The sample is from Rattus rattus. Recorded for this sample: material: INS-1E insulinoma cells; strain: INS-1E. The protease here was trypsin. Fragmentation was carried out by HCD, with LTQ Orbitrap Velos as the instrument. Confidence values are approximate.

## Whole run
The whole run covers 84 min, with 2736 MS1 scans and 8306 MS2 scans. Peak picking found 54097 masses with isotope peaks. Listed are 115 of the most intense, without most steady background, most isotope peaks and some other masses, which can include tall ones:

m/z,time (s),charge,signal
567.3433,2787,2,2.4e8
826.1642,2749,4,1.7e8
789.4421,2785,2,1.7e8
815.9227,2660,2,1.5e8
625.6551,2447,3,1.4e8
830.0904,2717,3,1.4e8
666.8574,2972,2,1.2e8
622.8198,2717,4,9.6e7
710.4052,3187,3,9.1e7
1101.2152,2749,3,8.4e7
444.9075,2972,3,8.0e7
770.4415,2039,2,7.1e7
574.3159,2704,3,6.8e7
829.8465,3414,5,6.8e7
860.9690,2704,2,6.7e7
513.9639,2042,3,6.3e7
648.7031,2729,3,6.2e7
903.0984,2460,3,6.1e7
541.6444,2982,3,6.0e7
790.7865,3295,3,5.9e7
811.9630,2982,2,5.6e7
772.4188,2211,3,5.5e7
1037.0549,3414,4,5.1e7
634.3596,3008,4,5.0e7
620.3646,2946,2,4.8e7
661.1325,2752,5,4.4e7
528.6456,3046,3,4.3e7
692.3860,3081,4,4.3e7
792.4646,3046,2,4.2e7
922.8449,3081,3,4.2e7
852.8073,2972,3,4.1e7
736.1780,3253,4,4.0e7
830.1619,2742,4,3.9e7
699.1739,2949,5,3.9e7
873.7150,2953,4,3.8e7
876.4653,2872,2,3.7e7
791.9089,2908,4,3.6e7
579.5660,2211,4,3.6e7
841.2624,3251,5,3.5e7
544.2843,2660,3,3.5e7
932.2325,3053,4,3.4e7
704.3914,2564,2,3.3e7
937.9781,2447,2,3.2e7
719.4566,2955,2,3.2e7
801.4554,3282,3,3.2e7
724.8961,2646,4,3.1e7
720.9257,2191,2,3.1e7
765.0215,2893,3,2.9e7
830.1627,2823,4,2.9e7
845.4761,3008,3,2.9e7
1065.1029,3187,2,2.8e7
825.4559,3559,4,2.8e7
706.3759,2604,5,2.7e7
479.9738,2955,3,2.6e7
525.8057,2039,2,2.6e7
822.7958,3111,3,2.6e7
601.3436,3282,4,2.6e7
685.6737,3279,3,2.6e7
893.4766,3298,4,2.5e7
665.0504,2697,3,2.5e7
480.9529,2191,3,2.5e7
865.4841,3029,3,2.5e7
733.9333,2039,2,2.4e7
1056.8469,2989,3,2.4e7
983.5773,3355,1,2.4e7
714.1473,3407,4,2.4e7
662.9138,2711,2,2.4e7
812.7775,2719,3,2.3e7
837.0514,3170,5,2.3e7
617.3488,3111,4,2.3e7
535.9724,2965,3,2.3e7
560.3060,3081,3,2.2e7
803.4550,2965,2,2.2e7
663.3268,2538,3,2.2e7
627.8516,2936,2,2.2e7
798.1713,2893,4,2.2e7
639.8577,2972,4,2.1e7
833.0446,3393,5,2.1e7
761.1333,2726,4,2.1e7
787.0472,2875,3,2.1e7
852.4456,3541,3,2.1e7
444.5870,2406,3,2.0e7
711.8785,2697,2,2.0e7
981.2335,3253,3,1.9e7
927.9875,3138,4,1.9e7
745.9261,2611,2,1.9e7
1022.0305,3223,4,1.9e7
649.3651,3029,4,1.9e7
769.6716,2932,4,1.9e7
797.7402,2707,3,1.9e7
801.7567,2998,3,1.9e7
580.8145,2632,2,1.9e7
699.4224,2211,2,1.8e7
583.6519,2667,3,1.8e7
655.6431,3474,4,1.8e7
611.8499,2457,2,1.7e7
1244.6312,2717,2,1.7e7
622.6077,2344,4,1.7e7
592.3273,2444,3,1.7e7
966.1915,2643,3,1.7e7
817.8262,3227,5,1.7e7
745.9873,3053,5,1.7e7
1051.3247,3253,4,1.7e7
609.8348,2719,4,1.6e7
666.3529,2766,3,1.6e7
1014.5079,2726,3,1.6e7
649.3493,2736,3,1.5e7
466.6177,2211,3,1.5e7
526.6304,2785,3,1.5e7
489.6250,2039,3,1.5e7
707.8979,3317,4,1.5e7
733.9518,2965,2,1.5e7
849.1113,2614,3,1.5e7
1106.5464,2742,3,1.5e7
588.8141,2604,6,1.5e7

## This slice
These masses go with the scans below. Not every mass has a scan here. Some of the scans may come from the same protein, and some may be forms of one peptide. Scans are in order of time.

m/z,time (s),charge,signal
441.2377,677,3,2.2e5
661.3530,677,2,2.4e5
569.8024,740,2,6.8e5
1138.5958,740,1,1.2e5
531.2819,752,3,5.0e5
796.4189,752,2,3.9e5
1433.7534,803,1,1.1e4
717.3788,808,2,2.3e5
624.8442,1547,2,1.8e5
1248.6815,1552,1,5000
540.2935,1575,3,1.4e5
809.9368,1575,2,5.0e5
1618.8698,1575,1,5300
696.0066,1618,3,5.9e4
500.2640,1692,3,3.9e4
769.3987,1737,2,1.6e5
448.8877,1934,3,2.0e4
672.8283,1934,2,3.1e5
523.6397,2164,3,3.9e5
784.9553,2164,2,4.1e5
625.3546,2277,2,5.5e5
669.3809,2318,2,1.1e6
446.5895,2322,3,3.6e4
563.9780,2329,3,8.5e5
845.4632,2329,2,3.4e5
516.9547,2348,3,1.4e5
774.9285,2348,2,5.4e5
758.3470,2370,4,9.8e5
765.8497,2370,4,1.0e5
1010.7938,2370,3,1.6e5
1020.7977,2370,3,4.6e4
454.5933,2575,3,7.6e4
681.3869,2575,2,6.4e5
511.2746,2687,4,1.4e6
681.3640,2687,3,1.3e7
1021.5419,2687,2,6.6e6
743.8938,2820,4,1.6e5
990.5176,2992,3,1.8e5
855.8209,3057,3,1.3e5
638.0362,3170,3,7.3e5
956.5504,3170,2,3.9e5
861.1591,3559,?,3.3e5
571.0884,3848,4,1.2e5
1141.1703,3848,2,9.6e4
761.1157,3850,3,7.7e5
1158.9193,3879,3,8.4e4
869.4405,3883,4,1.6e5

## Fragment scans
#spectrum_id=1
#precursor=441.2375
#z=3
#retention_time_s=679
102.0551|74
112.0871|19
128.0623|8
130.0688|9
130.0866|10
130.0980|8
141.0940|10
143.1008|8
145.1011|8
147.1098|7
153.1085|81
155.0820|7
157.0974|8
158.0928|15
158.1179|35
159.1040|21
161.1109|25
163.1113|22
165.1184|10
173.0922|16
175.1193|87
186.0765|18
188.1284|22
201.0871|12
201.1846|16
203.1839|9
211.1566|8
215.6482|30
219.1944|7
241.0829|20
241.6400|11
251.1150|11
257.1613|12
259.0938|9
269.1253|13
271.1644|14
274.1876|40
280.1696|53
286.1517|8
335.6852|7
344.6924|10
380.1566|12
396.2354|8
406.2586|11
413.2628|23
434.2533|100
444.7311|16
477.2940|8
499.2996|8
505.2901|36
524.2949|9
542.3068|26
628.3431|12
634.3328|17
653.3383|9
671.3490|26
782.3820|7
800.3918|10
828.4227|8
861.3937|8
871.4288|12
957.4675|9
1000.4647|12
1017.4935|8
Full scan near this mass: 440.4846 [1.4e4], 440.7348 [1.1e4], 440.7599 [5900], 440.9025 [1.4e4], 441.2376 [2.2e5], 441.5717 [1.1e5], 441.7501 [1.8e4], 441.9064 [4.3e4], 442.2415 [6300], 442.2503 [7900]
Labelled peaks: [(175.1193, "y1+"), (274.1876, "y2+"), (215.6482, "y3++"), (280.1696, "y4++"), (344.6924, "y5++"), (444.7311, "y7++"), (434.2533, "b1+"), (505.2901, "b2+"), (634.3328, "b3+"), (158.0928, "y1-NH3+"), (257.1613, "y2-NH3+"), (413.2628, "y3-NH3+"), (542.3068, "y4-NH3+"), (271.1644, "y4-H2O++"), (671.3490, "y5-NH3+"), (335.6852, "y5-H2O++"), (800.3918, "y6-NH3+"), (871.4288, "y7-NH3+"), (406.2586, "a1+"), (477.2940, "a2+"), (173.0922, "int. AE-CO"), (201.0871, "int. AE"), (241.0829, "int. EE-H2O"), (259.0938, "int. EE"), (286.1517, "int. ER"), (102.0551, "E immonium"), (112.0871, "R-NH3 immonium")]
Best hit: (+304.21)-EAEEERVR (confident)
Source protein: Tyrosine-protein kinase BAZ1B (Baz1b, A6J0E2, Rattus norvegicus)

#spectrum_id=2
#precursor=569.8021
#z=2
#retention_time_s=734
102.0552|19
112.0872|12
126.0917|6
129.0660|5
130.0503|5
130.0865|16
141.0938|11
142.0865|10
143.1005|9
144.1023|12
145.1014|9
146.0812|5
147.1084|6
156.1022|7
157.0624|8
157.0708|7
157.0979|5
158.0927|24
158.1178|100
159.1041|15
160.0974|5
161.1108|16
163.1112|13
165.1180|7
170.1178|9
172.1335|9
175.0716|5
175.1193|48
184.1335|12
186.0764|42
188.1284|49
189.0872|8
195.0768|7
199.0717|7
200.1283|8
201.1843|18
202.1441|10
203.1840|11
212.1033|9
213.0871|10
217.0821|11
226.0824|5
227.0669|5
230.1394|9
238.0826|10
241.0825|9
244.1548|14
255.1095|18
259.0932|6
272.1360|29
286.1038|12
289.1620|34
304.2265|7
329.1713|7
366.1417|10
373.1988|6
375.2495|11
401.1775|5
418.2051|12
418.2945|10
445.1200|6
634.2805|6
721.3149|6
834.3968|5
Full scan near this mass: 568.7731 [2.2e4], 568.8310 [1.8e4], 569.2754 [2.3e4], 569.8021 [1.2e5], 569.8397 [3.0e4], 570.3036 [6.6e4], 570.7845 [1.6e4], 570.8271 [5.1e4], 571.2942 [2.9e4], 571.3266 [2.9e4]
Labelled peaks: [(175.1193, "y1+"), (289.1620, "y2+"), (418.2051, "y3+"), (634.2805, "y5+"), (721.3149, "y6+"), (418.2945, "b1+"), (158.0927, "y1-NH3+"), (272.1360, "y2-NH3+"), (401.1775, "y3-NH3+"), (102.0552, "E immonium"), (112.0872, "R-NH3 immonium")]
Best hit: (+304.21)-ISSEENR (confident)
Source protein: Coiled-coil-helix-coiled-coil-helix domain containing 3 (Chchd3, A0A8I6AD55, Rattus norvegicus)

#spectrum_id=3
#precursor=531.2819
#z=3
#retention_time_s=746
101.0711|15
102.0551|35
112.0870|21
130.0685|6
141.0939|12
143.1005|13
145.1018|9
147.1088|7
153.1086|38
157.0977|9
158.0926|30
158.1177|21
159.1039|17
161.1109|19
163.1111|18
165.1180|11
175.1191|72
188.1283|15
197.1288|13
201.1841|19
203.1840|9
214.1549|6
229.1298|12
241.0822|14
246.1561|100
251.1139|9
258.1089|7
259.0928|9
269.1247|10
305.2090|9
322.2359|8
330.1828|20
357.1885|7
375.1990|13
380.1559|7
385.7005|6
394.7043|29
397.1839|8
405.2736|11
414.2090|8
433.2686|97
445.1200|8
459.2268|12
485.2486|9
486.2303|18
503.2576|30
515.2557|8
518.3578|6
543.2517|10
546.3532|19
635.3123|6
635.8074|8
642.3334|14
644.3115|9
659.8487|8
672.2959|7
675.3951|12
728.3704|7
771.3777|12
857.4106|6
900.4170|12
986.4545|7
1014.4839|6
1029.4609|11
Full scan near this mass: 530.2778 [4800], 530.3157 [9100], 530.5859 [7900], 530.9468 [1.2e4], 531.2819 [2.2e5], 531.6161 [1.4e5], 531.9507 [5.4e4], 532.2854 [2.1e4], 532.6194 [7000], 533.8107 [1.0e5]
Labelled peaks: [(175.1191, "y1+"), (246.1561, "y2+"), (375.1990, "y3+"), (503.2576, "y4+"), (330.1828, "y5++"), (394.7043, "y6++"), (459.2268, "y7++"), (433.2686, "b1+"), (546.3532, "b2+"), (675.3951, "b3+"), (158.0926, "y1-NH3+"), (229.1298, "y2-NH3+"), (357.1885, "y3-H2O+"), (485.2486, "y4-H2O+"), (486.2303, "y4-NH3+"), (642.3334, "y5-NH3+"), (771.3777, "y6-NH3+"), (385.7005, "y6-H2O++"), (900.4170, "y7-NH3+"), (1029.4609, "y8-NH3+"), (405.2736, "a1+"), (518.3578, "a2+"), (241.0822, "int. EE-H2O"), (258.1089, "int. QE"), (259.0928, "int. EE"), (414.2090, "int. ERQ"), (543.2517, "int. EERQ"), (101.0711, "Q immonium"), (102.0551, "E immonium"), (112.0870, "R-NH3 immonium"), (305.2090, "intact tag")]
Best hit: (+304.21)-QLEEERQEAR (confident)
Source protein: Trafficking protein particle complex subunit 9 (Trappc9, E9PU02, Rattus norvegicus)

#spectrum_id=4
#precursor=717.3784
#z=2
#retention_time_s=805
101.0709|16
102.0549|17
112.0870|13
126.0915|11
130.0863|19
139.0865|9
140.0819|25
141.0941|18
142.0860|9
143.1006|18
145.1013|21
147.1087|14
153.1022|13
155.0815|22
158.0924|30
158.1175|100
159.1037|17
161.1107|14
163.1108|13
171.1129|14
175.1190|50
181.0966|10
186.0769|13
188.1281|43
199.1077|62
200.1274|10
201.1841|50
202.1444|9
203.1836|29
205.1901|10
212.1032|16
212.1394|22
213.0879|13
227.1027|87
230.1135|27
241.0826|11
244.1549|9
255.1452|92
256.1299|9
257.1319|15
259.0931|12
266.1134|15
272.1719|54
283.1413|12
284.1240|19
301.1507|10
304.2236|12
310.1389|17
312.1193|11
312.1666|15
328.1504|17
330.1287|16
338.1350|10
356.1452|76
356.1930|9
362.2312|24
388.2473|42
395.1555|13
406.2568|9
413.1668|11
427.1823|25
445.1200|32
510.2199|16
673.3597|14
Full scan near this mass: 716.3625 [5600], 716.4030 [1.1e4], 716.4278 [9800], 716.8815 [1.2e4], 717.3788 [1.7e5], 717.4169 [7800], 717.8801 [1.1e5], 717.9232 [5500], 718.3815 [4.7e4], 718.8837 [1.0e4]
Labelled peaks: [(175.1190, "y1+"), (272.1719, "y2+"), (673.3597, "y6+"), (406.2568, "b1+"), (158.0924, "y1-NH3+"), (255.1452, "y2-NH3+"), (356.1930, "y3-NH3+"), (101.0709, "Q immonium"), (102.0549, "E immonium"), (112.0870, "R-NH3 immonium")]
Best hit: (+304.21)-TPEEATQTPR (probable)
Source protein: Erythrocyte membrane protein band 4.1-like 2 (Epb41l2, A0ABK0LQ45, Rattus norvegicus)

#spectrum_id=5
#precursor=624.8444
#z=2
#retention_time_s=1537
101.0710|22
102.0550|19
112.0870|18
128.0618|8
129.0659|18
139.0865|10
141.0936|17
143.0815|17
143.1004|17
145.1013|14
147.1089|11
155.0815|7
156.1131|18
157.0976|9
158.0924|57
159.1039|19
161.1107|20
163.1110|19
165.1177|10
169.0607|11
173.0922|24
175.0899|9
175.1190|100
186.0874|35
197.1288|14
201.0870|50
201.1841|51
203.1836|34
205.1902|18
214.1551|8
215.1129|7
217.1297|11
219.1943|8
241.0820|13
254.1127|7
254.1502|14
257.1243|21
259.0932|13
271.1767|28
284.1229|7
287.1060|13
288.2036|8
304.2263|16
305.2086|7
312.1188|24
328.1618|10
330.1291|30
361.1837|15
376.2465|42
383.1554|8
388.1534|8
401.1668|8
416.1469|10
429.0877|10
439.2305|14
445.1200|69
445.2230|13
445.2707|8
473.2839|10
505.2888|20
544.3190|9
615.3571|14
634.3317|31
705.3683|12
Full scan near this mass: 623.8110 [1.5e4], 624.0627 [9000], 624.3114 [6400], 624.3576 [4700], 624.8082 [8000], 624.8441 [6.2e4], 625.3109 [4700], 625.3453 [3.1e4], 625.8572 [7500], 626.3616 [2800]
Labelled peaks: [(175.1190, "y1+"), (288.2036, "y2+"), (473.2839, "y4+"), (544.3190, "y5+"), (615.3571, "y6+"), (376.2465, "b1+"), (505.2888, "b2+"), (634.3317, "b3+"), (705.3683, "b4+"), (158.0924, "y1-NH3+"), (271.1767, "y2-NH3+"), (257.1243, "int. AGQ"), (312.1188, "int. EEA-H2O"), (328.1618, "int. AAGQ"), (330.1291, "int. EEA"), (401.1668, "int. EEAA"), (101.0710, "Q immonium"), (102.0550, "E immonium"), (112.0870, "R-NH3 immonium"), (305.2086, "intact tag")]
Best hit: (+304.21)-AEEAAGQLR (confident)
Source protein: Retinol dehydrogenase 14 (Rdh14, A6HAN7, Rattus norvegicus)

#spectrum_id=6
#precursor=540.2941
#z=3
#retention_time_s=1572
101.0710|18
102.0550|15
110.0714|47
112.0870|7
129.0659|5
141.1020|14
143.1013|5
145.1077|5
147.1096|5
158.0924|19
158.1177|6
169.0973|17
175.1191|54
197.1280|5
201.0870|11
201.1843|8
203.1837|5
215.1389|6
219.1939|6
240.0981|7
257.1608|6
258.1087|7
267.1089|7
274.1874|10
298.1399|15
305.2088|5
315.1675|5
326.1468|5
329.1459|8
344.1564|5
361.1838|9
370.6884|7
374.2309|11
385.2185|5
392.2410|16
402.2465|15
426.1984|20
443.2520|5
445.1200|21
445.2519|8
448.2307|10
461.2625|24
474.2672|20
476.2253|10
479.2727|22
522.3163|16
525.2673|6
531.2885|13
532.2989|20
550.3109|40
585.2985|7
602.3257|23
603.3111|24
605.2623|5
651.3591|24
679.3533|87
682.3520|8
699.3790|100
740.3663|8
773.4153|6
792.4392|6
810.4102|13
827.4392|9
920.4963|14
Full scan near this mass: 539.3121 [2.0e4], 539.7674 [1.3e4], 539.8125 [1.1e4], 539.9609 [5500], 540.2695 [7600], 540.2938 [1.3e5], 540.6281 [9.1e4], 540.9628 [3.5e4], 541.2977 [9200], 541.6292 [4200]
Labelled peaks: [(175.1191, "y1+"), (274.1874, "y2+"), (402.2465, "y3+"), (531.2885, "y4+"), (602.3257, "y5+"), (699.3790, "y6+"), (827.4392, "y7+"), (392.2410, "b1+"), (479.2727, "b2+"), (550.3109, "b3+"), (679.3533, "b4+"), (792.4392, "b5+"), (920.4963, "b6+"), (158.0924, "y1-NH3+"), (257.1608, "y2-NH3+"), (385.2185, "y3-NH3+"), (585.2985, "y5-NH3+"), (682.3520, "y6-NH3+"), (810.4102, "y7-NH3+"), (461.2625, "b2-H2O+"), (532.2989, "b3-H2O+"), (522.3163, "a3+"), (651.3591, "a4+"), (141.1020, "int. PA-CO"), (169.0973, "int. PA"), (201.0870, "int. AE"), (240.0981, "int. EQ-H2O"), (258.1087, "int. EQ"), (298.1399, "int. PAE"), (329.1459, "int. AEQ"), (426.1984, "int. QPAE"), (525.2673, "int. PAEQV"), (101.0710, "Q immonium"), (102.0550, "E immonium"), (112.0870, "R-NH3 immonium"), (305.2088, "intact tag")]
Best hit: (+304.21)-SSAEIQPAEQVR (confident)
Source protein: Erythrocyte membrane protein band 4.1-like 2 (Epb41l2, A0ABK0LQ45, Rattus norvegicus)

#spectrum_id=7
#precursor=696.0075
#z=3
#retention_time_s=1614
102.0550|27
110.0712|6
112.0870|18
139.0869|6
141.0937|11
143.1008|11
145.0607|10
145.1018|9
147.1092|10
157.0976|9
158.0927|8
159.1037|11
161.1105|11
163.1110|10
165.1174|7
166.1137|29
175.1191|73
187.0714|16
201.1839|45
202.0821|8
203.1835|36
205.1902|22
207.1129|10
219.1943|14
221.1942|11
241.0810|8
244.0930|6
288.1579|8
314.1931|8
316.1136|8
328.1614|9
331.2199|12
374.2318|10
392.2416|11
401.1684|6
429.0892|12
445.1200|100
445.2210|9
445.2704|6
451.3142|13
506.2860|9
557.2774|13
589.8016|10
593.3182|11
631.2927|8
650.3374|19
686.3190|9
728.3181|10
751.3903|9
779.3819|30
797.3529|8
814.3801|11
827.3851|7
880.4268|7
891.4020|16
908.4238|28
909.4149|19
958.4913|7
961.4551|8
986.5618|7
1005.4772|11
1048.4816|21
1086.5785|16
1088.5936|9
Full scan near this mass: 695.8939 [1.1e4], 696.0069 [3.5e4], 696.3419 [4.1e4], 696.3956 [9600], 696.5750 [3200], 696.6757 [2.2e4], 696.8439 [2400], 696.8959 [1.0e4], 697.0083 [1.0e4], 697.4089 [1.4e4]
Labelled peaks: [(175.1191, "y1+"), (331.2199, "y2+"), (166.1137, "y2++"), (589.8016, "y9++"), (392.2416, "b1+"), (506.2860, "b3+"), (593.3182, "b4+"), (650.3374, "b5+"), (779.3819, "b6+"), (908.4238, "b7+"), (158.0927, "y1-NH3+"), (314.1931, "y2-NH3+"), (557.2774, "y4-NH3+"), (686.3190, "y5-NH3+"), (814.3801, "y6-NH3+"), (961.4551, "y7-NH3+"), (1048.4816, "y8-NH3+"), (751.3903, "a6+"), (880.4268, "a7+"), (202.0821, "int. GGS"), (316.1136, "int. GEE"), (102.0550, "E immonium"), (112.0870, "R-NH3 immonium"), (909.4149, "b7+ isotope")]
Best hit: (+304.21)-SGGSGEEISFQENERR (confident)
Source protein: RING-type E3 ubiquitin transferase (Rnf6, A6K1D2, Rattus norvegicus)

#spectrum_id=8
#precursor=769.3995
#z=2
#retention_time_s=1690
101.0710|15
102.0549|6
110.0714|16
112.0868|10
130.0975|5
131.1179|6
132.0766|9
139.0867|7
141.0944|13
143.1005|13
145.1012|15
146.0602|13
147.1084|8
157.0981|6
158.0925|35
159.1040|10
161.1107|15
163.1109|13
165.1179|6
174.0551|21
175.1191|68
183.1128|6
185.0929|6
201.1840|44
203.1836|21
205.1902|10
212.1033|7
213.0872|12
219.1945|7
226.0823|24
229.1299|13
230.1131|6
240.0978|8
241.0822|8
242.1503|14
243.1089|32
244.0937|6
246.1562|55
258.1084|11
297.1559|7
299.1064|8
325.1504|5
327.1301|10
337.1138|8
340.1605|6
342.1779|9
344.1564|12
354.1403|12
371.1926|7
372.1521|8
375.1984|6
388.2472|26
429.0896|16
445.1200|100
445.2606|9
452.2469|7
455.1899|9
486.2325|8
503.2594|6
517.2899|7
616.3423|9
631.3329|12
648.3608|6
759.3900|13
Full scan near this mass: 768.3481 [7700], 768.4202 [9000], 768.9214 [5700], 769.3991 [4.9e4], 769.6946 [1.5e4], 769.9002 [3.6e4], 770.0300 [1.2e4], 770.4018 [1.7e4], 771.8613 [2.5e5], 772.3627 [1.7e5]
Labelled peaks: [(175.1191, "y1+"), (246.1562, "y2+"), (375.1984, "y3+"), (503.2594, "y4+"), (616.3423, "y5+"), (452.2469, "b1+"), (158.0925, "y1-NH3+"), (229.1299, "y2-NH3+"), (486.2325, "y4-NH3+"), (517.2899, "b2-CH4SO+"), (631.3329, "b3-CH4SO+"), (759.3900, "b4-CH4SO+"), (342.1779, "int. NQV"), (354.1403, "int. ENQ-H2O"), (371.1926, "int. LQE"), (372.1521, "int. ENQ"), (101.0710, "Q immonium"), (102.0549, "E immonium"), (112.0868, "R-NH3 immonium")]
Best hit: (+304.21)-M(+15.99)ENQVLQEAR (confident)
Source protein: Brefeldin A-inhibited guanine nucleotide-exchange protein 2 (Arfgef2, Q7TSU1, Rattus norvegicus)

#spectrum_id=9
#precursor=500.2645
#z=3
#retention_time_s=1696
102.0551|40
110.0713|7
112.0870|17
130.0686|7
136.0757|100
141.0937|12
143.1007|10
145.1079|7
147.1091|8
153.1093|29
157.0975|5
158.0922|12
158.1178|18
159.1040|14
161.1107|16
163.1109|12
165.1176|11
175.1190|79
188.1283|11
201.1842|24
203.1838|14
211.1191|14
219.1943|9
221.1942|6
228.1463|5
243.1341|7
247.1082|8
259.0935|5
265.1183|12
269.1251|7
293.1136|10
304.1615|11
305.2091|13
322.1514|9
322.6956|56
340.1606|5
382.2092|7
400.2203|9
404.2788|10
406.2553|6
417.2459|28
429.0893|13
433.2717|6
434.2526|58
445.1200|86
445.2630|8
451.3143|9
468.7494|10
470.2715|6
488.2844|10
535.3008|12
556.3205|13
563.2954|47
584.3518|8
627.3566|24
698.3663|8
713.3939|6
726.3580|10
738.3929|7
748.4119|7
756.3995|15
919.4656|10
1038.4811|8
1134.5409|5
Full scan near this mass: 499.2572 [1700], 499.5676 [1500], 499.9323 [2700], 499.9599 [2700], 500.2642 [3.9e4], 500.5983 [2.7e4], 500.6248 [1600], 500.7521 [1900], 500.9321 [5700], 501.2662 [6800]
Labelled peaks: [(175.1190, "y1+"), (304.1615, "y2+"), (417.2459, "y3+"), (322.6956, "y5++"), (468.7494, "y7++"), (434.2526, "b1+"), (563.2954, "b2+"), (726.3580, "b3+"), (158.0922, "y1-NH3+"), (400.2203, "y3-NH3+"), (556.3205, "y4-NH3+"), (627.3566, "y5-NH3+"), (756.3995, "y6-NH3+"), (919.4656, "y7-NH3+"), (535.3008, "a2+"), (698.3663, "a3+"), (228.1463, "int. AR"), (243.1341, "int. LE"), (265.1183, "int. EY-CO"), (293.1136, "int. EY"), (470.2715, "int. EARL"), (102.0551, "E immonium"), (112.0870, "R-NH3 immonium"), (136.0757, "Y immonium"), (305.2091, "intact tag")]
Best hit: (+304.21)-EEYEARLER (probable)
Source protein: Tyrosine-protein kinase BAZ1B (Baz1b, A6J0E2, Rattus norvegicus)

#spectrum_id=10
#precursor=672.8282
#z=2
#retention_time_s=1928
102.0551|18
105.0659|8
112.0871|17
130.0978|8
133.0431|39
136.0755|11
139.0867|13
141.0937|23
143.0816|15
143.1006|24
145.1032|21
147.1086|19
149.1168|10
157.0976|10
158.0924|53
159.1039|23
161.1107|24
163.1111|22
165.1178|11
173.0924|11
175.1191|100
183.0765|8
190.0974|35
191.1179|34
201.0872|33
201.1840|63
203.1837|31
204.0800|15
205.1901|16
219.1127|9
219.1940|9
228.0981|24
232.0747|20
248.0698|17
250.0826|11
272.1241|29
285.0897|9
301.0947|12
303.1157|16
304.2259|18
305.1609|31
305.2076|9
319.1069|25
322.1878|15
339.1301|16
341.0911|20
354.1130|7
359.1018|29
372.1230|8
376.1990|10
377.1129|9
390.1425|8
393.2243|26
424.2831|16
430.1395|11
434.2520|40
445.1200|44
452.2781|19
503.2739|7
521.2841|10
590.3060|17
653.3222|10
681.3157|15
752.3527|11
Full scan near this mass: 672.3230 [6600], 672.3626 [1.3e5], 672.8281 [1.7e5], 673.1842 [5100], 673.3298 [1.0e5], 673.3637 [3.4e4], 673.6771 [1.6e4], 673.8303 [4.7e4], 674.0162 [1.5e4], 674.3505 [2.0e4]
Labelled peaks: [(175.1191, "y1+"), (322.1878, "y2+"), (393.2243, "y3+"), (434.2520, "b1+"), (521.2841, "b2+"), (681.3157, "b3+"), (752.3527, "b4+"), (158.0924, "y1-NH3+"), (305.1609, "y2-NH3+"), (376.1990, "y3-NH3+"), (503.2739, "b2-H2O+"), (653.3222, "a3+"), (272.1241, "int. AAE"), (301.0947, "int. SC(+57.02)A-H2O"), (303.1157, "int. C(+57.02)AA"), (319.1069, "int. SC(+57.02)A"), (390.1425, "int. SC(+57.02)AA"), (102.0551, "E immonium"), (112.0871, "R-NH3 immonium"), (133.0431, "C(cam) immonium"), (305.2076, "intact tag")]
Best hit: (+304.21)-ESC(+57.02)AAEAFR (confident)
Source protein: Tuberin (Tsc2, P49816, Rattus norvegicus)

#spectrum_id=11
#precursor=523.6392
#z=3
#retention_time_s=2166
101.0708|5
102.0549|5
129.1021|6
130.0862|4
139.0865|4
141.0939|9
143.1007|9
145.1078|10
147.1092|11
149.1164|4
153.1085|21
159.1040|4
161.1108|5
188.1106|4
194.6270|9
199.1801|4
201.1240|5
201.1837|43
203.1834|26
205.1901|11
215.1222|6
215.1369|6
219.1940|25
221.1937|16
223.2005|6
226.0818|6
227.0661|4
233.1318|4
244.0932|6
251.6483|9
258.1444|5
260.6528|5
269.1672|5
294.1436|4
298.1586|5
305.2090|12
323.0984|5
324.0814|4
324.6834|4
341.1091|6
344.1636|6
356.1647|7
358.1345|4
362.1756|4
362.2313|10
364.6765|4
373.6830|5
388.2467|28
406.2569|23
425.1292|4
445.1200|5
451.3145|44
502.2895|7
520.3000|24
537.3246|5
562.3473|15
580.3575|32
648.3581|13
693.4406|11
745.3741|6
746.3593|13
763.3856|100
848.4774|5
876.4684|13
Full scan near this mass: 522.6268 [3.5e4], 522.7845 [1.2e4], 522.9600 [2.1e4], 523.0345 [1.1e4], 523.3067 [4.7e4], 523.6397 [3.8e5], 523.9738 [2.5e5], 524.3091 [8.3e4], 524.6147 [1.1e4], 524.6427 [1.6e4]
Labelled peaks: [(451.3145, "y1+"), (580.3575, "y2+"), (693.4406, "y3+"), (406.2569, "b1+"), (520.3000, "b2+"), (648.3581, "b3+"), (763.3856, "b4+"), (876.4684, "b5+"), (562.3473, "y2-H2O+"), (502.2895, "b2-H2O+"), (745.3741, "b4-H2O+"), (746.3593, "b4-NH3+"), (848.4774, "a5+"), (244.0932, "int. QD"), (358.1345, "int. NQD"), (101.0708, "Q immonium"), (102.0549, "E immonium"), (305.2090, "intact tag")]
Best hit: (+304.21)-TNQDLLEK(+304.21) (confident)
Source protein: Janus kinase and microtubule-interacting protein 1 (Jakmip1, Q3SWS9, Rattus norvegicus)

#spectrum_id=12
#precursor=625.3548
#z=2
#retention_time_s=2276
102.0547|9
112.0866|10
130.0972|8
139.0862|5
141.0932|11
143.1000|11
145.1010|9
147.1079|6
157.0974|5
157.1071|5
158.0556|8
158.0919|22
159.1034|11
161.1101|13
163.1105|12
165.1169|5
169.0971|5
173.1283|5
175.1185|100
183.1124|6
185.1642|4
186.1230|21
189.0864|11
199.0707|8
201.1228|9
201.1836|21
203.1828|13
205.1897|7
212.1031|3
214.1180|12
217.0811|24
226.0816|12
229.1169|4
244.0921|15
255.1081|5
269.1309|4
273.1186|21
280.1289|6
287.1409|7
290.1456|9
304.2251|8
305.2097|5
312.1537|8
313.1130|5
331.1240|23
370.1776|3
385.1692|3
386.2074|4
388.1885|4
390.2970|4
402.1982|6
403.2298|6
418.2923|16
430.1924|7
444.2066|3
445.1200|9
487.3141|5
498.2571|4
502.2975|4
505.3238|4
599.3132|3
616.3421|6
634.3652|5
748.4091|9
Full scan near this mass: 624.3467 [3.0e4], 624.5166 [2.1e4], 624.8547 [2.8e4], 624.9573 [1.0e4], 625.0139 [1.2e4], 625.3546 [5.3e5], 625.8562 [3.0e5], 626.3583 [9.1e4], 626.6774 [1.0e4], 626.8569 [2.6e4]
Labelled peaks: [(175.1185, "y1+"), (290.1456, "y2+"), (403.2298, "y3+"), (502.2975, "y4+"), (616.3421, "y5+"), (418.2923, "b1+"), (505.3238, "b2+"), (634.3652, "b3+"), (748.4091, "b4+"), (157.1071, "y1-H2O+"), (158.0919, "y1-NH3+"), (273.1186, "y2-NH3+"), (386.2074, "y3-NH3+"), (599.3132, "y5-NH3+"), (487.3141, "b2-H2O+"), (390.2970, "a1+"), (313.1130, "int. SEN-H2O"), (331.1240, "int. SEN"), (430.1924, "int. SENV"), (102.0547, "E immonium"), (112.0866, "R-NH3 immonium"), (305.2097, "intact tag")]
Best hit: (+304.21)-LSENVIDR (confident)
Source protein: Coiled-coil-helix-coiled-coil-helix domain containing 3 (Chchd3, A0A8I6AD55, Rattus norvegicus)

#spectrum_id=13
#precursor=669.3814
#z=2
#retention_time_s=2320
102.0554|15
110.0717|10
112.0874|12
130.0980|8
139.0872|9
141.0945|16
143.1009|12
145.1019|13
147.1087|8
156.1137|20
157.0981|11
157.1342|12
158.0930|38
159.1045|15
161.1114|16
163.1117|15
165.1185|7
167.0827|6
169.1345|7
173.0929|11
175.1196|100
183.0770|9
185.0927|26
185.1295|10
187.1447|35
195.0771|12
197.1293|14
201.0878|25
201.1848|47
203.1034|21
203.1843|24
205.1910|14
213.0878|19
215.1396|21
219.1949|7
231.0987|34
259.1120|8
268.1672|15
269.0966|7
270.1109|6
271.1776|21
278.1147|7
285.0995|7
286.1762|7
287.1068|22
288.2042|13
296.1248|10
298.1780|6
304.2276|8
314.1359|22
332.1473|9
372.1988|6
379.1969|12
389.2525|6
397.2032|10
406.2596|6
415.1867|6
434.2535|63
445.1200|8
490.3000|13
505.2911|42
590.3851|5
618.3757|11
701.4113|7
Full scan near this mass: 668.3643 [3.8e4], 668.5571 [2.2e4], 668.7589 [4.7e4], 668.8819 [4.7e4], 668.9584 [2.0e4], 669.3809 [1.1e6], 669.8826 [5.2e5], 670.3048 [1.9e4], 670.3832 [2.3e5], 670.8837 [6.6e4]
Labelled peaks: [(175.1196, "y1+"), (288.2042, "y2+"), (389.2525, "y3+"), (490.3000, "y4+"), (434.2535, "b1+"), (505.2911, "b2+"), (618.3757, "b3+"), (158.0930, "y1-NH3+"), (271.1776, "y2-NH3+"), (701.4113, "b4-H2O+"), (406.2596, "a1+"), (590.3851, "a3+"), (268.1672, "int. ALT-H2O"), (286.1762, "int. ALT"), (314.1359, "int. TET-H2O"), (332.1473, "int. TET"), (102.0554, "E immonium"), (112.0874, "R-NH3 immonium")]
Best hit: (+304.21)-EALTETTLR (confident)
Source protein: Protein phosphatase 1 regulatory subunit (Ppp1r12c, A0A0G2K4R1, Rattus norvegicus)

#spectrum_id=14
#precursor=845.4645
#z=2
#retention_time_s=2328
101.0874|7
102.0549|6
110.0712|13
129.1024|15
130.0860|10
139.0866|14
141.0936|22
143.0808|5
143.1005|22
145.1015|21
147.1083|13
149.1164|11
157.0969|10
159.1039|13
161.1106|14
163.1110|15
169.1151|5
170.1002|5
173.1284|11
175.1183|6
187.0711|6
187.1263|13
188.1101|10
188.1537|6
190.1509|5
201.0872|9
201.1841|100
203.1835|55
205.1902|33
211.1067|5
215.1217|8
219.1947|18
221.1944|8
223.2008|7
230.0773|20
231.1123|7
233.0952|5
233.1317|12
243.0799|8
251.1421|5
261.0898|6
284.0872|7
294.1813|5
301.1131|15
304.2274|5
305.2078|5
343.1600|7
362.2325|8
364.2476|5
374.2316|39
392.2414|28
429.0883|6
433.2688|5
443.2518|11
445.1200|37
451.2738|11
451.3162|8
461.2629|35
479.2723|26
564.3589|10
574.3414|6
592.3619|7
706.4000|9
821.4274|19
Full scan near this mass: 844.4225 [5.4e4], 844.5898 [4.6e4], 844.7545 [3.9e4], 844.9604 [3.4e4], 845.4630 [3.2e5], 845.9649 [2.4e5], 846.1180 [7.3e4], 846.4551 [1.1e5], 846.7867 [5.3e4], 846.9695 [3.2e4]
Labelled peaks: [(451.3162, "y1+"), (392.2414, "b1+"), (479.2723, "b2+"), (592.3619, "b3+"), (706.4000, "b4+"), (821.4274, "b5+"), (461.2629, "b2-H2O+"), (574.3414, "b3-H2O+"), (364.2476, "a1+"), (451.2738, "a2+"), (564.3589, "a3+"), (102.0549, "E immonium"), (305.2078, "intact tag")]
Best hit: (+304.21)-SSINDAAEFK(+304.21) (confident)
Source protein: Unconventional myosin-Id (Myo1d, Q63357, Rattus norvegicus)

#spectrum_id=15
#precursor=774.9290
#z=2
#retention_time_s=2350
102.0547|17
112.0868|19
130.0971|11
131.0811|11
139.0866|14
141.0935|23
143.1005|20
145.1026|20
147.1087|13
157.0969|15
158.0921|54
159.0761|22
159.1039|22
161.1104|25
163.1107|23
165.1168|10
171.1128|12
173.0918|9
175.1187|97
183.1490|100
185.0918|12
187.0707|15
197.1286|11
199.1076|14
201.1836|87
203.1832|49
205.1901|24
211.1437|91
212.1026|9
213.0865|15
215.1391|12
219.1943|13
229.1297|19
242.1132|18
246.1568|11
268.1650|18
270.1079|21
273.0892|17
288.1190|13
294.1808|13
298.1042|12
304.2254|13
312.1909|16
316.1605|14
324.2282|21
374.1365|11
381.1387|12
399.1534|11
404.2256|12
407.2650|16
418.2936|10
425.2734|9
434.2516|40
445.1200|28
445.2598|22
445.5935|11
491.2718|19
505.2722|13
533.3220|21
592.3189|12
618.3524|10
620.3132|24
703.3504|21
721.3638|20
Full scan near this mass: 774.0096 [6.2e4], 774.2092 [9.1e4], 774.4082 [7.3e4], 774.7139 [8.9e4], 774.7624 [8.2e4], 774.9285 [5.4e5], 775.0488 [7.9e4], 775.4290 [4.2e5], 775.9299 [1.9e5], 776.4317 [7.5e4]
Labelled peaks: [(175.1187, "y1+"), (246.1568, "y2+"), (404.2256, "y4+"), (505.2722, "y5+"), (618.3524, "y6+"), (434.2516, "b1+"), (491.2718, "b2+"), (620.3132, "b3+"), (721.3638, "b4+"), (158.0921, "y1-NH3+"), (229.1297, "y2-NH3+"), (316.1605, "y3-NH3+"), (703.3504, "b4-H2O+"), (592.3189, "a3+"), (270.1079, "int. GET-H2O"), (288.1190, "int. GET"), (294.1808, "int. TPL-H2O"), (312.1909, "int. TPL"), (324.2282, "int. PLL"), (425.2734, "int. TPLL"), (102.0547, "E immonium"), (112.0868, "R-NH3 immonium")]
Best hit: (+304.21)-EGETPLLTASAR (confident)
Source protein: Death-associated protein kinase 1 (Dapk1, A0A0G2K5V8, Rattus norvegicus)

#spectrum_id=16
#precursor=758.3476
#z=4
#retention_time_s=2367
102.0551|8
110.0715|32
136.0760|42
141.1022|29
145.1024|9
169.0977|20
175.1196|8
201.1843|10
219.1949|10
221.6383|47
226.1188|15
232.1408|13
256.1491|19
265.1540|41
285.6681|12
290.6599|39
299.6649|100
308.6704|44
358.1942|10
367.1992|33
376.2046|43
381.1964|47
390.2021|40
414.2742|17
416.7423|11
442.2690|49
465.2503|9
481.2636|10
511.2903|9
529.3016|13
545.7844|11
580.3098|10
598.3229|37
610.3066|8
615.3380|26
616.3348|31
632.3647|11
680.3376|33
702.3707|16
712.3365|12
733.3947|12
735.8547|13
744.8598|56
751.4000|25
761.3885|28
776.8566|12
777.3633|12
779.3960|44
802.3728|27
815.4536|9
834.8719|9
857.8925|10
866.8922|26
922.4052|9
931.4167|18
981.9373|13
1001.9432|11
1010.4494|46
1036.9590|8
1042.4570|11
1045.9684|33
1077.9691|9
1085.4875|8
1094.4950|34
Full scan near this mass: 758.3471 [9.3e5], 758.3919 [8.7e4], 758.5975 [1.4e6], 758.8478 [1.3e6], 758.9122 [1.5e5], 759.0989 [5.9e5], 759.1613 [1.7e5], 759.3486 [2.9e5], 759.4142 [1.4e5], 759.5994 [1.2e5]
Labelled peaks: [(175.1196, "y1+"), (232.1408, "y2+"), (632.3647, "y5+"), (416.7423, "y7++"), (481.2636, "y8++"), (545.7844, "y9++"), (610.3066, "y10++"), (712.3365, "y12++"), (776.8566, "y13++"), (1042.4570, "y18++"), (1077.9691, "y19++"), (442.2690, "b1+"), (221.6383, "b1++"), (529.3016, "b2+"), (265.1540, "b2++"), (616.3348, "b3+"), (308.6704, "b3++"), (779.3960, "b4+"), (390.2021, "b4++"), (615.3380, "y5-NH3+"), (702.3707, "y6-NH3+"), (815.4536, "y7-NH3+"), (680.3376, "y12-CH4SO++"), (744.8598, "y13-CH4SO++"), (1010.4494, "y18-CH4SO++"), (1045.9684, "y19-CH4SO++"), (511.2903, "b2-H2O+"), (256.1491, "b2-H2O++"), (598.3229, "b3-H2O+"), (299.6649, "b3-H2O++"), (761.3885, "b4-H2O+"), (381.1964, "b4-H2O++"), (414.2742, "a1+"), (751.4000, "a4+"), (141.1022, "int. PA-CO"), (169.0977, "int. PA"), (226.1188, "int. PAG"), (102.0551, "E immonium"), (110.0715, "H immonium"), (136.0760, "Y immonium"), (777.3633, "y13++ isotope")]
Best hit: (+304.21)-HSSYPAGTEEDEGM(+15.99)EEELSPFRGR (confident)
Source protein: Bcl2-associated agonist of cell death (Bad, O35147, Rattus norvegicus)

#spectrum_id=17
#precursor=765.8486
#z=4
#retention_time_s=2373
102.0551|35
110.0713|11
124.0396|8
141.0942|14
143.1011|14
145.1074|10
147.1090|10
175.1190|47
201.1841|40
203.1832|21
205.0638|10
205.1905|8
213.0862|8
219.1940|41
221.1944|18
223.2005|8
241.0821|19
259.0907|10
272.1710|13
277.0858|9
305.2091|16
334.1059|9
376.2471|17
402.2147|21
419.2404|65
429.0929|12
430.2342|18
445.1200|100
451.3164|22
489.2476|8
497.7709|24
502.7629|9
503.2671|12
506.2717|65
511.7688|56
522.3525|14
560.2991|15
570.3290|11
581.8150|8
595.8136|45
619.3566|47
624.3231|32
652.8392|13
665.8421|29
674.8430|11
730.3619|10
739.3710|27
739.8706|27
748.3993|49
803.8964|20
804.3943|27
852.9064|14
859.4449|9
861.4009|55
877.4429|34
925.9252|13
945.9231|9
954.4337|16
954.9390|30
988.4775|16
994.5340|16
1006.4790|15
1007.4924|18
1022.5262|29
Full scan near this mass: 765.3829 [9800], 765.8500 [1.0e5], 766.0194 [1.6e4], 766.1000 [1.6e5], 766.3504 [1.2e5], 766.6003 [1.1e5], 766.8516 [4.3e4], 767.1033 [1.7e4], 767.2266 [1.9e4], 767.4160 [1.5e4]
Labelled peaks: [(175.1190, "y1+"), (419.2404, "y3+"), (506.2717, "y4+"), (619.3566, "y5+"), (748.3993, "y6+"), (877.4429, "y7+"), (1006.4790, "y8+"), (430.2342, "b5++"), (1022.5262, "b6+"), (511.7688, "b6++"), (560.2991, "b7++"), (595.8136, "b8++"), (624.3231, "b9++"), (674.8430, "b10++"), (739.3710, "b11++"), (803.8964, "b12++"), (861.4009, "b13++"), (925.9252, "b14++"), (954.4337, "b15++"), (402.2147, "y3-NH3+"), (489.2476, "y4-NH3+"), (988.4775, "y8-H2O+"), (502.7629, "b6-H2O++"), (665.8421, "b10-H2O++"), (945.9231, "b15-NH3++"), (994.5340, "a6+"), (205.0638, "int. GM(+15.99)"), (241.0821, "int. EE-H2O"), (259.0907, "int. EE"), (277.0858, "int. M(+15.99)E"), (334.1059, "int. EGM(+15.99)"), (102.0551, "E immonium"), (110.0713, "H immonium"), (305.2091, "intact tag"), (739.8706, "b11++ isotope"), (804.3943, "b12++ isotope"), (954.9390, "b15++ isotope"), (1007.4924, "y8+ isotope")]
Best hit: (+304.21)-SRHSSYPAGTEEDEGM(+15.99)EEELSPFR (confident)
Source protein: Bcl2-associated agonist of cell death (Bad, O35147, Rattus norvegicus)

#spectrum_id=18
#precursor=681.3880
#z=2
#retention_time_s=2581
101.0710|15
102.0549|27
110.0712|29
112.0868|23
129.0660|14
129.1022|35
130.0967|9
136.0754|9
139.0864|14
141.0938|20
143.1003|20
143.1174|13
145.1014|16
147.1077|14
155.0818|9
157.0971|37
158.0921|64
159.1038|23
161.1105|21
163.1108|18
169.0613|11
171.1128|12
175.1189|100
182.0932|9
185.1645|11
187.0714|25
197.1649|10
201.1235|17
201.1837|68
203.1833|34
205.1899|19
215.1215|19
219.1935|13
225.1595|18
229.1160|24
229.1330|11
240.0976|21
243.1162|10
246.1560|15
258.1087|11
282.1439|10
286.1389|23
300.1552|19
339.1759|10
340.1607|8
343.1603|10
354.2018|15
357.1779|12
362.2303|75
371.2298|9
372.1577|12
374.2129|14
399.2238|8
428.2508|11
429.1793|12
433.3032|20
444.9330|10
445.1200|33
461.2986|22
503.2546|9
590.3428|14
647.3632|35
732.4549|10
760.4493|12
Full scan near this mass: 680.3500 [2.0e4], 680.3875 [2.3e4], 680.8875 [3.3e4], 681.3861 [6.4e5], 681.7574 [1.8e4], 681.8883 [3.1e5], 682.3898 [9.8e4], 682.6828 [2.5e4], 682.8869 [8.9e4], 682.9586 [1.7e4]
Labelled peaks: [(175.1189, "y1+"), (246.1560, "y2+"), (374.2129, "y3+"), (503.2546, "y4+"), (362.2303, "b1+"), (461.2986, "b2+"), (590.3428, "b3+"), (647.3632, "b4+"), (760.4493, "b5+"), (158.0921, "y1-NH3+"), (229.1330, "y2-NH3+"), (433.3032, "a2+"), (732.4549, "a5+"), (282.1439, "int. EGL-H2O"), (286.1389, "int. VEG"), (300.1552, "int. EGL"), (357.1779, "int. VEQ"), (399.2238, "int. VEGL"), (101.0710, "Q immonium"), (102.0549, "E immonium"), (112.0868, "R-NH3 immonium")]
Best hit: (+304.21)-GVEGLVEQAR (confident)
Source protein: Intraflagellar transport protein 172 homolog (Ift172, Q9JKU3, Rattus norvegicus)

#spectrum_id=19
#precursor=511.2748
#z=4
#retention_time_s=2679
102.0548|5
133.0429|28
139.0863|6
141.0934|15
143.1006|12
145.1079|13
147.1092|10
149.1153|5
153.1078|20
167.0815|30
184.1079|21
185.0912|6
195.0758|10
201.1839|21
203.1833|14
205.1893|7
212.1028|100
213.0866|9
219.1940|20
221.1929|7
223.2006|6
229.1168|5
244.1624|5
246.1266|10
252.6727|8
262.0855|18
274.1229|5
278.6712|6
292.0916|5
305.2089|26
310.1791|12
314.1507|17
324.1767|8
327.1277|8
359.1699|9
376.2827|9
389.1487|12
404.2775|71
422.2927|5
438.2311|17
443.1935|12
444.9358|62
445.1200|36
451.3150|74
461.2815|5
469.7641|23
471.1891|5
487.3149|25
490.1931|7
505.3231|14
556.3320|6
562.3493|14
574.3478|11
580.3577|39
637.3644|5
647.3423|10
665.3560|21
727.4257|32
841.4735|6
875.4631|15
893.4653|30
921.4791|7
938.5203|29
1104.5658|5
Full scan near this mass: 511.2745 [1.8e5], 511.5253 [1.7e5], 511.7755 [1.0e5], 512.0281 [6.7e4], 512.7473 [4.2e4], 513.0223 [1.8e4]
Labelled peaks: [(451.3150, "y1+"), (580.3577, "y2+"), (727.4257, "y3+"), (841.4735, "y4+"), (938.5203, "y5+"), (469.7641, "y5++"), (404.2775, "b1+"), (505.3231, "b2+"), (665.3560, "b3+"), (893.4653, "b5+"), (1104.5658, "b7+"), (562.3493, "y2-H2O+"), (487.3149, "b2-H2O+"), (647.3423, "b3-H2O+"), (875.4631, "b5-H2O+"), (376.2827, "a1+"), (637.3644, "a3+"), (327.1277, "int. DPN"), (359.1699, "int. PNF"), (389.1487, "int. C(+57.02)ID"), (490.1931, "int. TC(+57.02)ID"), (102.0548, "E immonium"), (133.0429, "C(cam) immonium"), (305.2089, "intact tag")]
Best hit: (+304.21)-VTC(+57.02)IDPNPNFEK(+304.21) (confident)
Source protein: Thiol methyltransferase 1A (Tmt1a, Q3KRE2, Rattus norvegicus)

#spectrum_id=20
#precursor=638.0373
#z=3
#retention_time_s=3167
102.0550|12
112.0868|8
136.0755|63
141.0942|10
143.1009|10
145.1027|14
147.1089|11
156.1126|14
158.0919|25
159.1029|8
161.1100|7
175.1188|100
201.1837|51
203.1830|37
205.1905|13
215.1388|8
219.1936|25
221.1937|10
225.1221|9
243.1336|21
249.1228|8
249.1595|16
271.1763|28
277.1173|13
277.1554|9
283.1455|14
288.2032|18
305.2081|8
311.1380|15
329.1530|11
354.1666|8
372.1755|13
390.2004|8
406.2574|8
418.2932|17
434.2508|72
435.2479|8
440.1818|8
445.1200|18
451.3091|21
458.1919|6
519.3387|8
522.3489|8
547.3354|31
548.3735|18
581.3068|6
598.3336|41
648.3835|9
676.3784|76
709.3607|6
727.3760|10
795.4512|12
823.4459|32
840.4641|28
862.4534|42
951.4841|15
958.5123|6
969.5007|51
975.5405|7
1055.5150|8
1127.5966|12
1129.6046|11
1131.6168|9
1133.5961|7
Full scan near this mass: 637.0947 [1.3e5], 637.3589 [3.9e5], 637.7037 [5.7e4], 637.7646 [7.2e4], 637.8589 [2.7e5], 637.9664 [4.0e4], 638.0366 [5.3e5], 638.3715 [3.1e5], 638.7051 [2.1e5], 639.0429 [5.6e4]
Labelled peaks: [(451.3091, "y1+"), (548.3735, "y2+"), (418.2932, "b1+"), (676.3784, "b4+"), (862.4534, "b6+"), (975.5405, "b7+"), (958.5123, "b7-NH3+"), (102.0550, "E immonium"), (305.2081, "intact tag")]
Best hit: (+304.21)-LSNGADILFEPK(+304.21) (confident)
Source protein: Janus kinase and microtubule-interacting protein 1 (Jakmip1, Q3SWS9, Rattus norvegicus)

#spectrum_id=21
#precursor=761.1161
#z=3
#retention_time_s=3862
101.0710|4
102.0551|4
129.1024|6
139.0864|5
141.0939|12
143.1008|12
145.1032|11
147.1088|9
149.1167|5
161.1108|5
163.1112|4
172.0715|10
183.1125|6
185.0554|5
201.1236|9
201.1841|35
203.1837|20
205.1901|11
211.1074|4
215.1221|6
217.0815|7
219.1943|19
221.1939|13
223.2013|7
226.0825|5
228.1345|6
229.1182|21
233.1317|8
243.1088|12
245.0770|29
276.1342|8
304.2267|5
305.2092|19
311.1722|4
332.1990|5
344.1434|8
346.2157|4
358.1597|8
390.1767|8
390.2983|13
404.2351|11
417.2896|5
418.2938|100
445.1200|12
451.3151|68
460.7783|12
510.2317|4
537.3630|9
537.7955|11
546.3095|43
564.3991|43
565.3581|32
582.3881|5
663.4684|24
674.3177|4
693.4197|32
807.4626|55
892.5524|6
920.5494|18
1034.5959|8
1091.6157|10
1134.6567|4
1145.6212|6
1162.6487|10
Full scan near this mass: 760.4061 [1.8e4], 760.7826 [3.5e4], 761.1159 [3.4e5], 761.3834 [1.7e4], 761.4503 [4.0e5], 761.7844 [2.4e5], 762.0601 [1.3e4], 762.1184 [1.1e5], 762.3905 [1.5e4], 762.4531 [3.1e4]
Labelled peaks: [(451.3151, "y1+"), (564.3991, "y2+"), (663.4684, "y3+"), (418.2938, "b1+"), (565.3581, "b2+"), (693.4197, "b3+"), (807.4626, "b4+"), (920.5494, "b5+"), (1034.5959, "b6+"), (1091.6157, "b7+"), (1162.6487, "b8+"), (1145.6212, "b8-NH3+"), (390.2983, "a1+"), (537.3630, "a2+"), (892.5524, "a5+"), (1134.6567, "a8+"), (172.0715, "int. NG"), (201.1236, "int. LD-CO"), (217.0815, "int. DE-CO"), (228.1345, "int. NL"), (229.1182, "int. LD"), (243.1088, "int. QN"), (245.0770, "int. DE"), (276.1342, "int. FQ"), (344.1434, "int. DEV"), (358.1597, "int. LDE"), (390.1767, "int. FQN"), (101.0710, "Q immonium"), (102.0551, "E immonium"), (305.2092, "intact tag")]
Best hit: (+304.21)-IFQNLNGALDEVVLK(+304.21) (confident)
Source protein: Multifunctional procollagen lysine hydroxylase and glycosyltransferase LH3 (Plod3, Q5U367, Rattus norvegicus)

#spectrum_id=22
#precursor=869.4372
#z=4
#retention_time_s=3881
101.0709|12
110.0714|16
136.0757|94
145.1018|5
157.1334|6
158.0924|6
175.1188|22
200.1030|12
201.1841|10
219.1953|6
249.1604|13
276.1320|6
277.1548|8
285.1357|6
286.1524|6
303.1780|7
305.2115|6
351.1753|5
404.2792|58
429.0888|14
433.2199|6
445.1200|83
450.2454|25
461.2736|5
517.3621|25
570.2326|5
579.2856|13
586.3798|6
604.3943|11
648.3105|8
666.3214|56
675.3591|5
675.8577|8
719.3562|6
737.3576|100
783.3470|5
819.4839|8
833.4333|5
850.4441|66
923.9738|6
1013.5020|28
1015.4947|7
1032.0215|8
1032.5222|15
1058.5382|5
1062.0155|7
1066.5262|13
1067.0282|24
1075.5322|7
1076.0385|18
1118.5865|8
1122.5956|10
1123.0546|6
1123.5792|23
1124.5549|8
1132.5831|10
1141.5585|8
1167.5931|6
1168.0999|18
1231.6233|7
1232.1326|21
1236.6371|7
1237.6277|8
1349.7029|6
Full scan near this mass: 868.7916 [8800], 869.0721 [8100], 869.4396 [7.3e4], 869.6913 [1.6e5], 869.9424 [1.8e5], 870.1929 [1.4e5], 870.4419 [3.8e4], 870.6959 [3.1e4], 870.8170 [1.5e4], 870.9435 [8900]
Labelled peaks: [(175.1188, "y1+"), (303.1780, "y2+"), (450.2454, "y3+"), (579.2856, "y4+"), (666.3214, "y5+"), (737.3576, "y6+"), (850.4441, "y7+"), (1013.5020, "y8+"), (1141.5585, "y9+"), (404.2792, "b1+"), (517.3621, "b2+"), (604.3943, "b3+"), (819.4839, "b5+"), (1122.5956, "b8+"), (1236.6371, "b9+"), (1349.7029, "b10+"), (923.9738, "b15++"), (1032.0215, "b17++"), (1075.5322, "b18++"), (1167.5931, "b20++"), (1231.6233, "b21++"), (158.0924, "y1-NH3+"), (286.1524, "y2-NH3+"), (433.2199, "y3-NH3+"), (648.3105, "y5-H2O+"), (586.3798, "b3-H2O+"), (1066.5262, "b18-H2O++"), (1067.0282, "b18-NH3++"), (200.1030, "int. AQ"), (249.1604, "int. YL-CO"), (276.1320, "int. FQ"), (277.1548, "int. YL"), (285.1357, "int. HF"), (351.1753, "int. GGVH"), (101.0709, "Q immonium"), (110.0714, "H immonium"), (136.0757, "Y immonium"), (305.2115, "intact tag"), (1032.5222, "b17++ isotope"), (1076.0385, "b18++ isotope"), (1232.1326, "b21++ isotope"), (1237.6277, "b9+ isotope")]
Best hit: (+304.21)-VLSTNTSDNIGGVHFTDSLAQYLASEFQR (confident)
Source protein: Heat shock 70 kDa protein 14 (Hspa14, Q6AYB4, Rattus norvegicus)

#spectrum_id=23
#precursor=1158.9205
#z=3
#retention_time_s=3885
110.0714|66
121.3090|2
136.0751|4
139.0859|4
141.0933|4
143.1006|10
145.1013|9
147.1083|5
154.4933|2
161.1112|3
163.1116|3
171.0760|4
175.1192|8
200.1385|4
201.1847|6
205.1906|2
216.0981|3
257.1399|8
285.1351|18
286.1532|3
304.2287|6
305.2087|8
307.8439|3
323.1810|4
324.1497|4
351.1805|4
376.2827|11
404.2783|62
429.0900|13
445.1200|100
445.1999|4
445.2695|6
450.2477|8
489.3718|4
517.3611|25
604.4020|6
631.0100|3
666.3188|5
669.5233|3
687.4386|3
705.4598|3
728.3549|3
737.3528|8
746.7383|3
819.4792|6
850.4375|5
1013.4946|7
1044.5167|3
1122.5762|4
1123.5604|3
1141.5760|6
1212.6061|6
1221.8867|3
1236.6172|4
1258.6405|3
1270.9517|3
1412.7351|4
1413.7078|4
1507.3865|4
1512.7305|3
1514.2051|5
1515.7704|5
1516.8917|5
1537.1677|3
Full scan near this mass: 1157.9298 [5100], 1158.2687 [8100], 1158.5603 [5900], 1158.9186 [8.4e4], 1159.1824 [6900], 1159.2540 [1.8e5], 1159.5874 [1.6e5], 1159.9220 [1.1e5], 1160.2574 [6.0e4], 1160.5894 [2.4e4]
Same neutral mass as scan 22, in a different charge state and at about the same time. Shared peaks include scan 22's b9+, y1+, y3+, y5+, y6+, y7+, y8+ and y9+.
Labelled peaks: [(175.1192, "y1+"), (450.2477, "y3+"), (666.3188, "y5+"), (737.3528, "y6+"), (850.4375, "y7+"), (1013.4946, "y8+"), (1141.5760, "y9+"), (1212.6061, "y10+"), (1412.7351, "y12+"), (404.2783, "b1+"), (517.3611, "b2+"), (604.4020, "b3+"), (705.4598, "b4+"), (819.4792, "b5+"), (1122.5762, "b8+"), (1236.6172, "b9+"), (286.1532, "y2-NH3+"), (1123.5604, "y9-H2O+"), (687.4386, "b4-H2O+"), (376.2827, "a1+"), (489.3718, "a2+"), (216.0981, "int. TN"), (257.1399, "int. HF-CO"), (285.1351, "int. HF"), (351.1805, "int. GGVH"), (110.0714, "H immonium"), (136.0751, "Y immonium"), (305.2087, "intact tag")]
Best hit: (+304.21)-VLSTNTSDNIGGVHFTDSLAQYLASEFQR (confident)
Source protein: Heat shock 70 kDa protein 14 (Hspa14, Q6AYB4, Rattus norvegicus)

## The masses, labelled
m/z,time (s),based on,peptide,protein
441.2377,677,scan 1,(+304.21)-EAEEERVR,Baz1b
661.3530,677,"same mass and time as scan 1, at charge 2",(+304.21)-EAEEERVR,Baz1b
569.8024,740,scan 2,(+304.21)-ISSEENR,Chchd3
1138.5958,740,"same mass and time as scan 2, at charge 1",(+304.21)-ISSEENR,Chchd3
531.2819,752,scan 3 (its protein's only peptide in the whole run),(+304.21)-QLEEERQEAR,Trappc9 (rests on one peptide)
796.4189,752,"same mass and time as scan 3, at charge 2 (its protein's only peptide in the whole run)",(+304.21)-QLEEERQEAR,Trappc9 (rests on one peptide)
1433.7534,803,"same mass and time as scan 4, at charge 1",(+304.21)-TPEEATQTPR,Epb41l2
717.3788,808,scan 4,(+304.21)-TPEEATQTPR,Epb41l2
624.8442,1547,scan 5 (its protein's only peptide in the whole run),(+304.21)-AEEAAGQLR,Rdh14 (rests on one peptide)
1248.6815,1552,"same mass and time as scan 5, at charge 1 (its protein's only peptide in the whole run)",(+304.21)-AEEAAGQLR,Rdh14 (rests on one peptide)
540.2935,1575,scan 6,(+304.21)-SSAEIQPAEQVR,Epb41l2
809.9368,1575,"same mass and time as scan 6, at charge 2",(+304.21)-SSAEIQPAEQVR,Epb41l2
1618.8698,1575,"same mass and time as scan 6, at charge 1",(+304.21)-SSAEIQPAEQVR,Epb41l2
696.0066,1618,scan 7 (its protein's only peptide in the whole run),(+304.21)-SGGSGEEISFQENERR,Rnf6 (rests on one peptide)
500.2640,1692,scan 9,(+304.21)-EEYEARLER,Baz1b
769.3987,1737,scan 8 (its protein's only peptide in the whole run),(+304.21)-M(+15.99)ENQVLQEAR,Arfgef2 (rests on one peptide)
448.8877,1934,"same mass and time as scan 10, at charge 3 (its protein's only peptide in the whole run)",(+304.21)-ESC(+57.02)AAEAFR,Tsc2 (rests on one peptide)
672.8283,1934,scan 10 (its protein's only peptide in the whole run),(+304.21)-ESC(+57.02)AAEAFR,Tsc2 (rests on one peptide)
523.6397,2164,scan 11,(+304.21)-TNQDLLEK(+304.21),Jakmip1
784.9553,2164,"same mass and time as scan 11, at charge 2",(+304.21)-TNQDLLEK(+304.21),Jakmip1
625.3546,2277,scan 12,(+304.21)-LSENVIDR,Chchd3
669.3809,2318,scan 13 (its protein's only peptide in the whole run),(+304.21)-EALTETTLR,Ppp1r12c (rests on one peptide)
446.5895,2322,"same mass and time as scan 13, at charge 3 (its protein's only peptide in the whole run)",(+304.21)-EALTETTLR,Ppp1r12c (rests on one peptide)
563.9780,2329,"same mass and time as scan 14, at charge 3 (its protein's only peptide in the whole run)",(+304.21)-SSINDAAEFK(+304.21),Myo1d (rests on one peptide)
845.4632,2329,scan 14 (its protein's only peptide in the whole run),(+304.21)-SSINDAAEFK(+304.21),Myo1d (rests on one peptide)
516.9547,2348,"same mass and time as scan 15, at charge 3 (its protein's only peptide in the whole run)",(+304.21)-EGETPLLTASAR,Dapk1 (rests on one peptide)
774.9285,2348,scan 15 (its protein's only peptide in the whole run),(+304.21)-EGETPLLTASAR,Dapk1 (rests on one peptide)
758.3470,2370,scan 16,(+304.21)-HSSYPAGTEEDEGM(+15.99)EEELSPFRGR,Bad
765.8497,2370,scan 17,(+304.21)-SRHSSYPAGTEEDEGM(+15.99)EEELSPFR,Bad
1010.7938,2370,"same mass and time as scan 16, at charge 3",(+304.21)-HSSYPAGTEEDEGM(+15.99)EEELSPFRGR,Bad
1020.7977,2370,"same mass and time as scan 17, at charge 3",(+304.21)-SRHSSYPAGTEEDEGM(+15.99)EEELSPFR,Bad
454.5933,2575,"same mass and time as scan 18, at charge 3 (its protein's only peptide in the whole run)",(+304.21)-GVEGLVEQAR,Ift172 (rests on one peptide)
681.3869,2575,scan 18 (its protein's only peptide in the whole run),(+304.21)-GVEGLVEQAR,Ift172 (rests on one peptide)
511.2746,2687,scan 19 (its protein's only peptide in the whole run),(+304.21)-VTC(+57.02)IDPNPNFEK(+304.21),Tmt1a (rests on one peptide)
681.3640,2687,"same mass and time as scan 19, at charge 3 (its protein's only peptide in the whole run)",(+304.21)-VTC(+57.02)IDPNPNFEK(+304.21),Tmt1a (rests on one peptide)
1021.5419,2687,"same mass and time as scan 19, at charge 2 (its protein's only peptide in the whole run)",(+304.21)-VTC(+57.02)IDPNPNFEK(+304.21),Tmt1a (rests on one peptide)
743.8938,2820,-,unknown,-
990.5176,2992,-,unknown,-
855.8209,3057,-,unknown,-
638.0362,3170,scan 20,(+304.21)-LSNGADILFEPK(+304.21),Jakmip1
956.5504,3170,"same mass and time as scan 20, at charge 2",(+304.21)-LSNGADILFEPK(+304.21),Jakmip1
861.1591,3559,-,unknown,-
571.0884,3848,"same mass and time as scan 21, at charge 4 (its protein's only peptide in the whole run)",(+304.21)-IFQNLNGALDEVVLK(+304.21),Plod3 (rests on one peptide)
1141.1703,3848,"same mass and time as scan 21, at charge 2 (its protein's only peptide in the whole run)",(+304.21)-IFQNLNGALDEVVLK(+304.21),Plod3 (rests on one peptide)
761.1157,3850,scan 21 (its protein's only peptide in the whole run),(+304.21)-IFQNLNGALDEVVLK(+304.21),Plod3 (rests on one peptide)
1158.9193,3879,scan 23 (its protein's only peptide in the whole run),(+304.21)-VLSTNTSDNIGGVHFTDSLAQYLASEFQR,Hspa14 (rests on one peptide)
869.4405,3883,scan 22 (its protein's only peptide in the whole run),(+304.21)-VLSTNTSDNIGGVHFTDSLAQYLASEFQR,Hspa14 (rests on one peptide)

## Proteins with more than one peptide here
- Scans 1 and 9: 2 peptides of Tyrosine-protein kinase BAZ1B (Baz1b, A6J0E2, Rattus norvegicus). These scans cover residues 36-44 and 868-875 of its 1476 residues.
- Scans 2 and 12: 2 peptides of Coiled-coil-helix-coiled-coil-helix domain containing 3 (Chchd3, A0A8I6AD55, Rattus norvegicus). These scans cover residues 28-35 and 111-117 of its 232 residues.
- Scans 4 and 6: 2 peptides of Erythrocyte membrane protein band 4.1-like 2 (Epb41l2, A0ABK0LQ45, Rattus norvegicus). These scans cover residues 153-164 and 676-685 of its 1024 residues.
- Scans 11 and 20: 2 peptides of Janus kinase and microtubule-interacting protein 1 (Jakmip1, Q3SWS9, Rattus norvegicus). These scans cover residues 562-569 and 611-622 of its 626 residues.
- Scans 16 and 17: 2 peptides of Bcl2-associated agonist of cell death (Bad, O35147, Rattus norvegicus). These scans cover residues 109-134 of its 205 residues.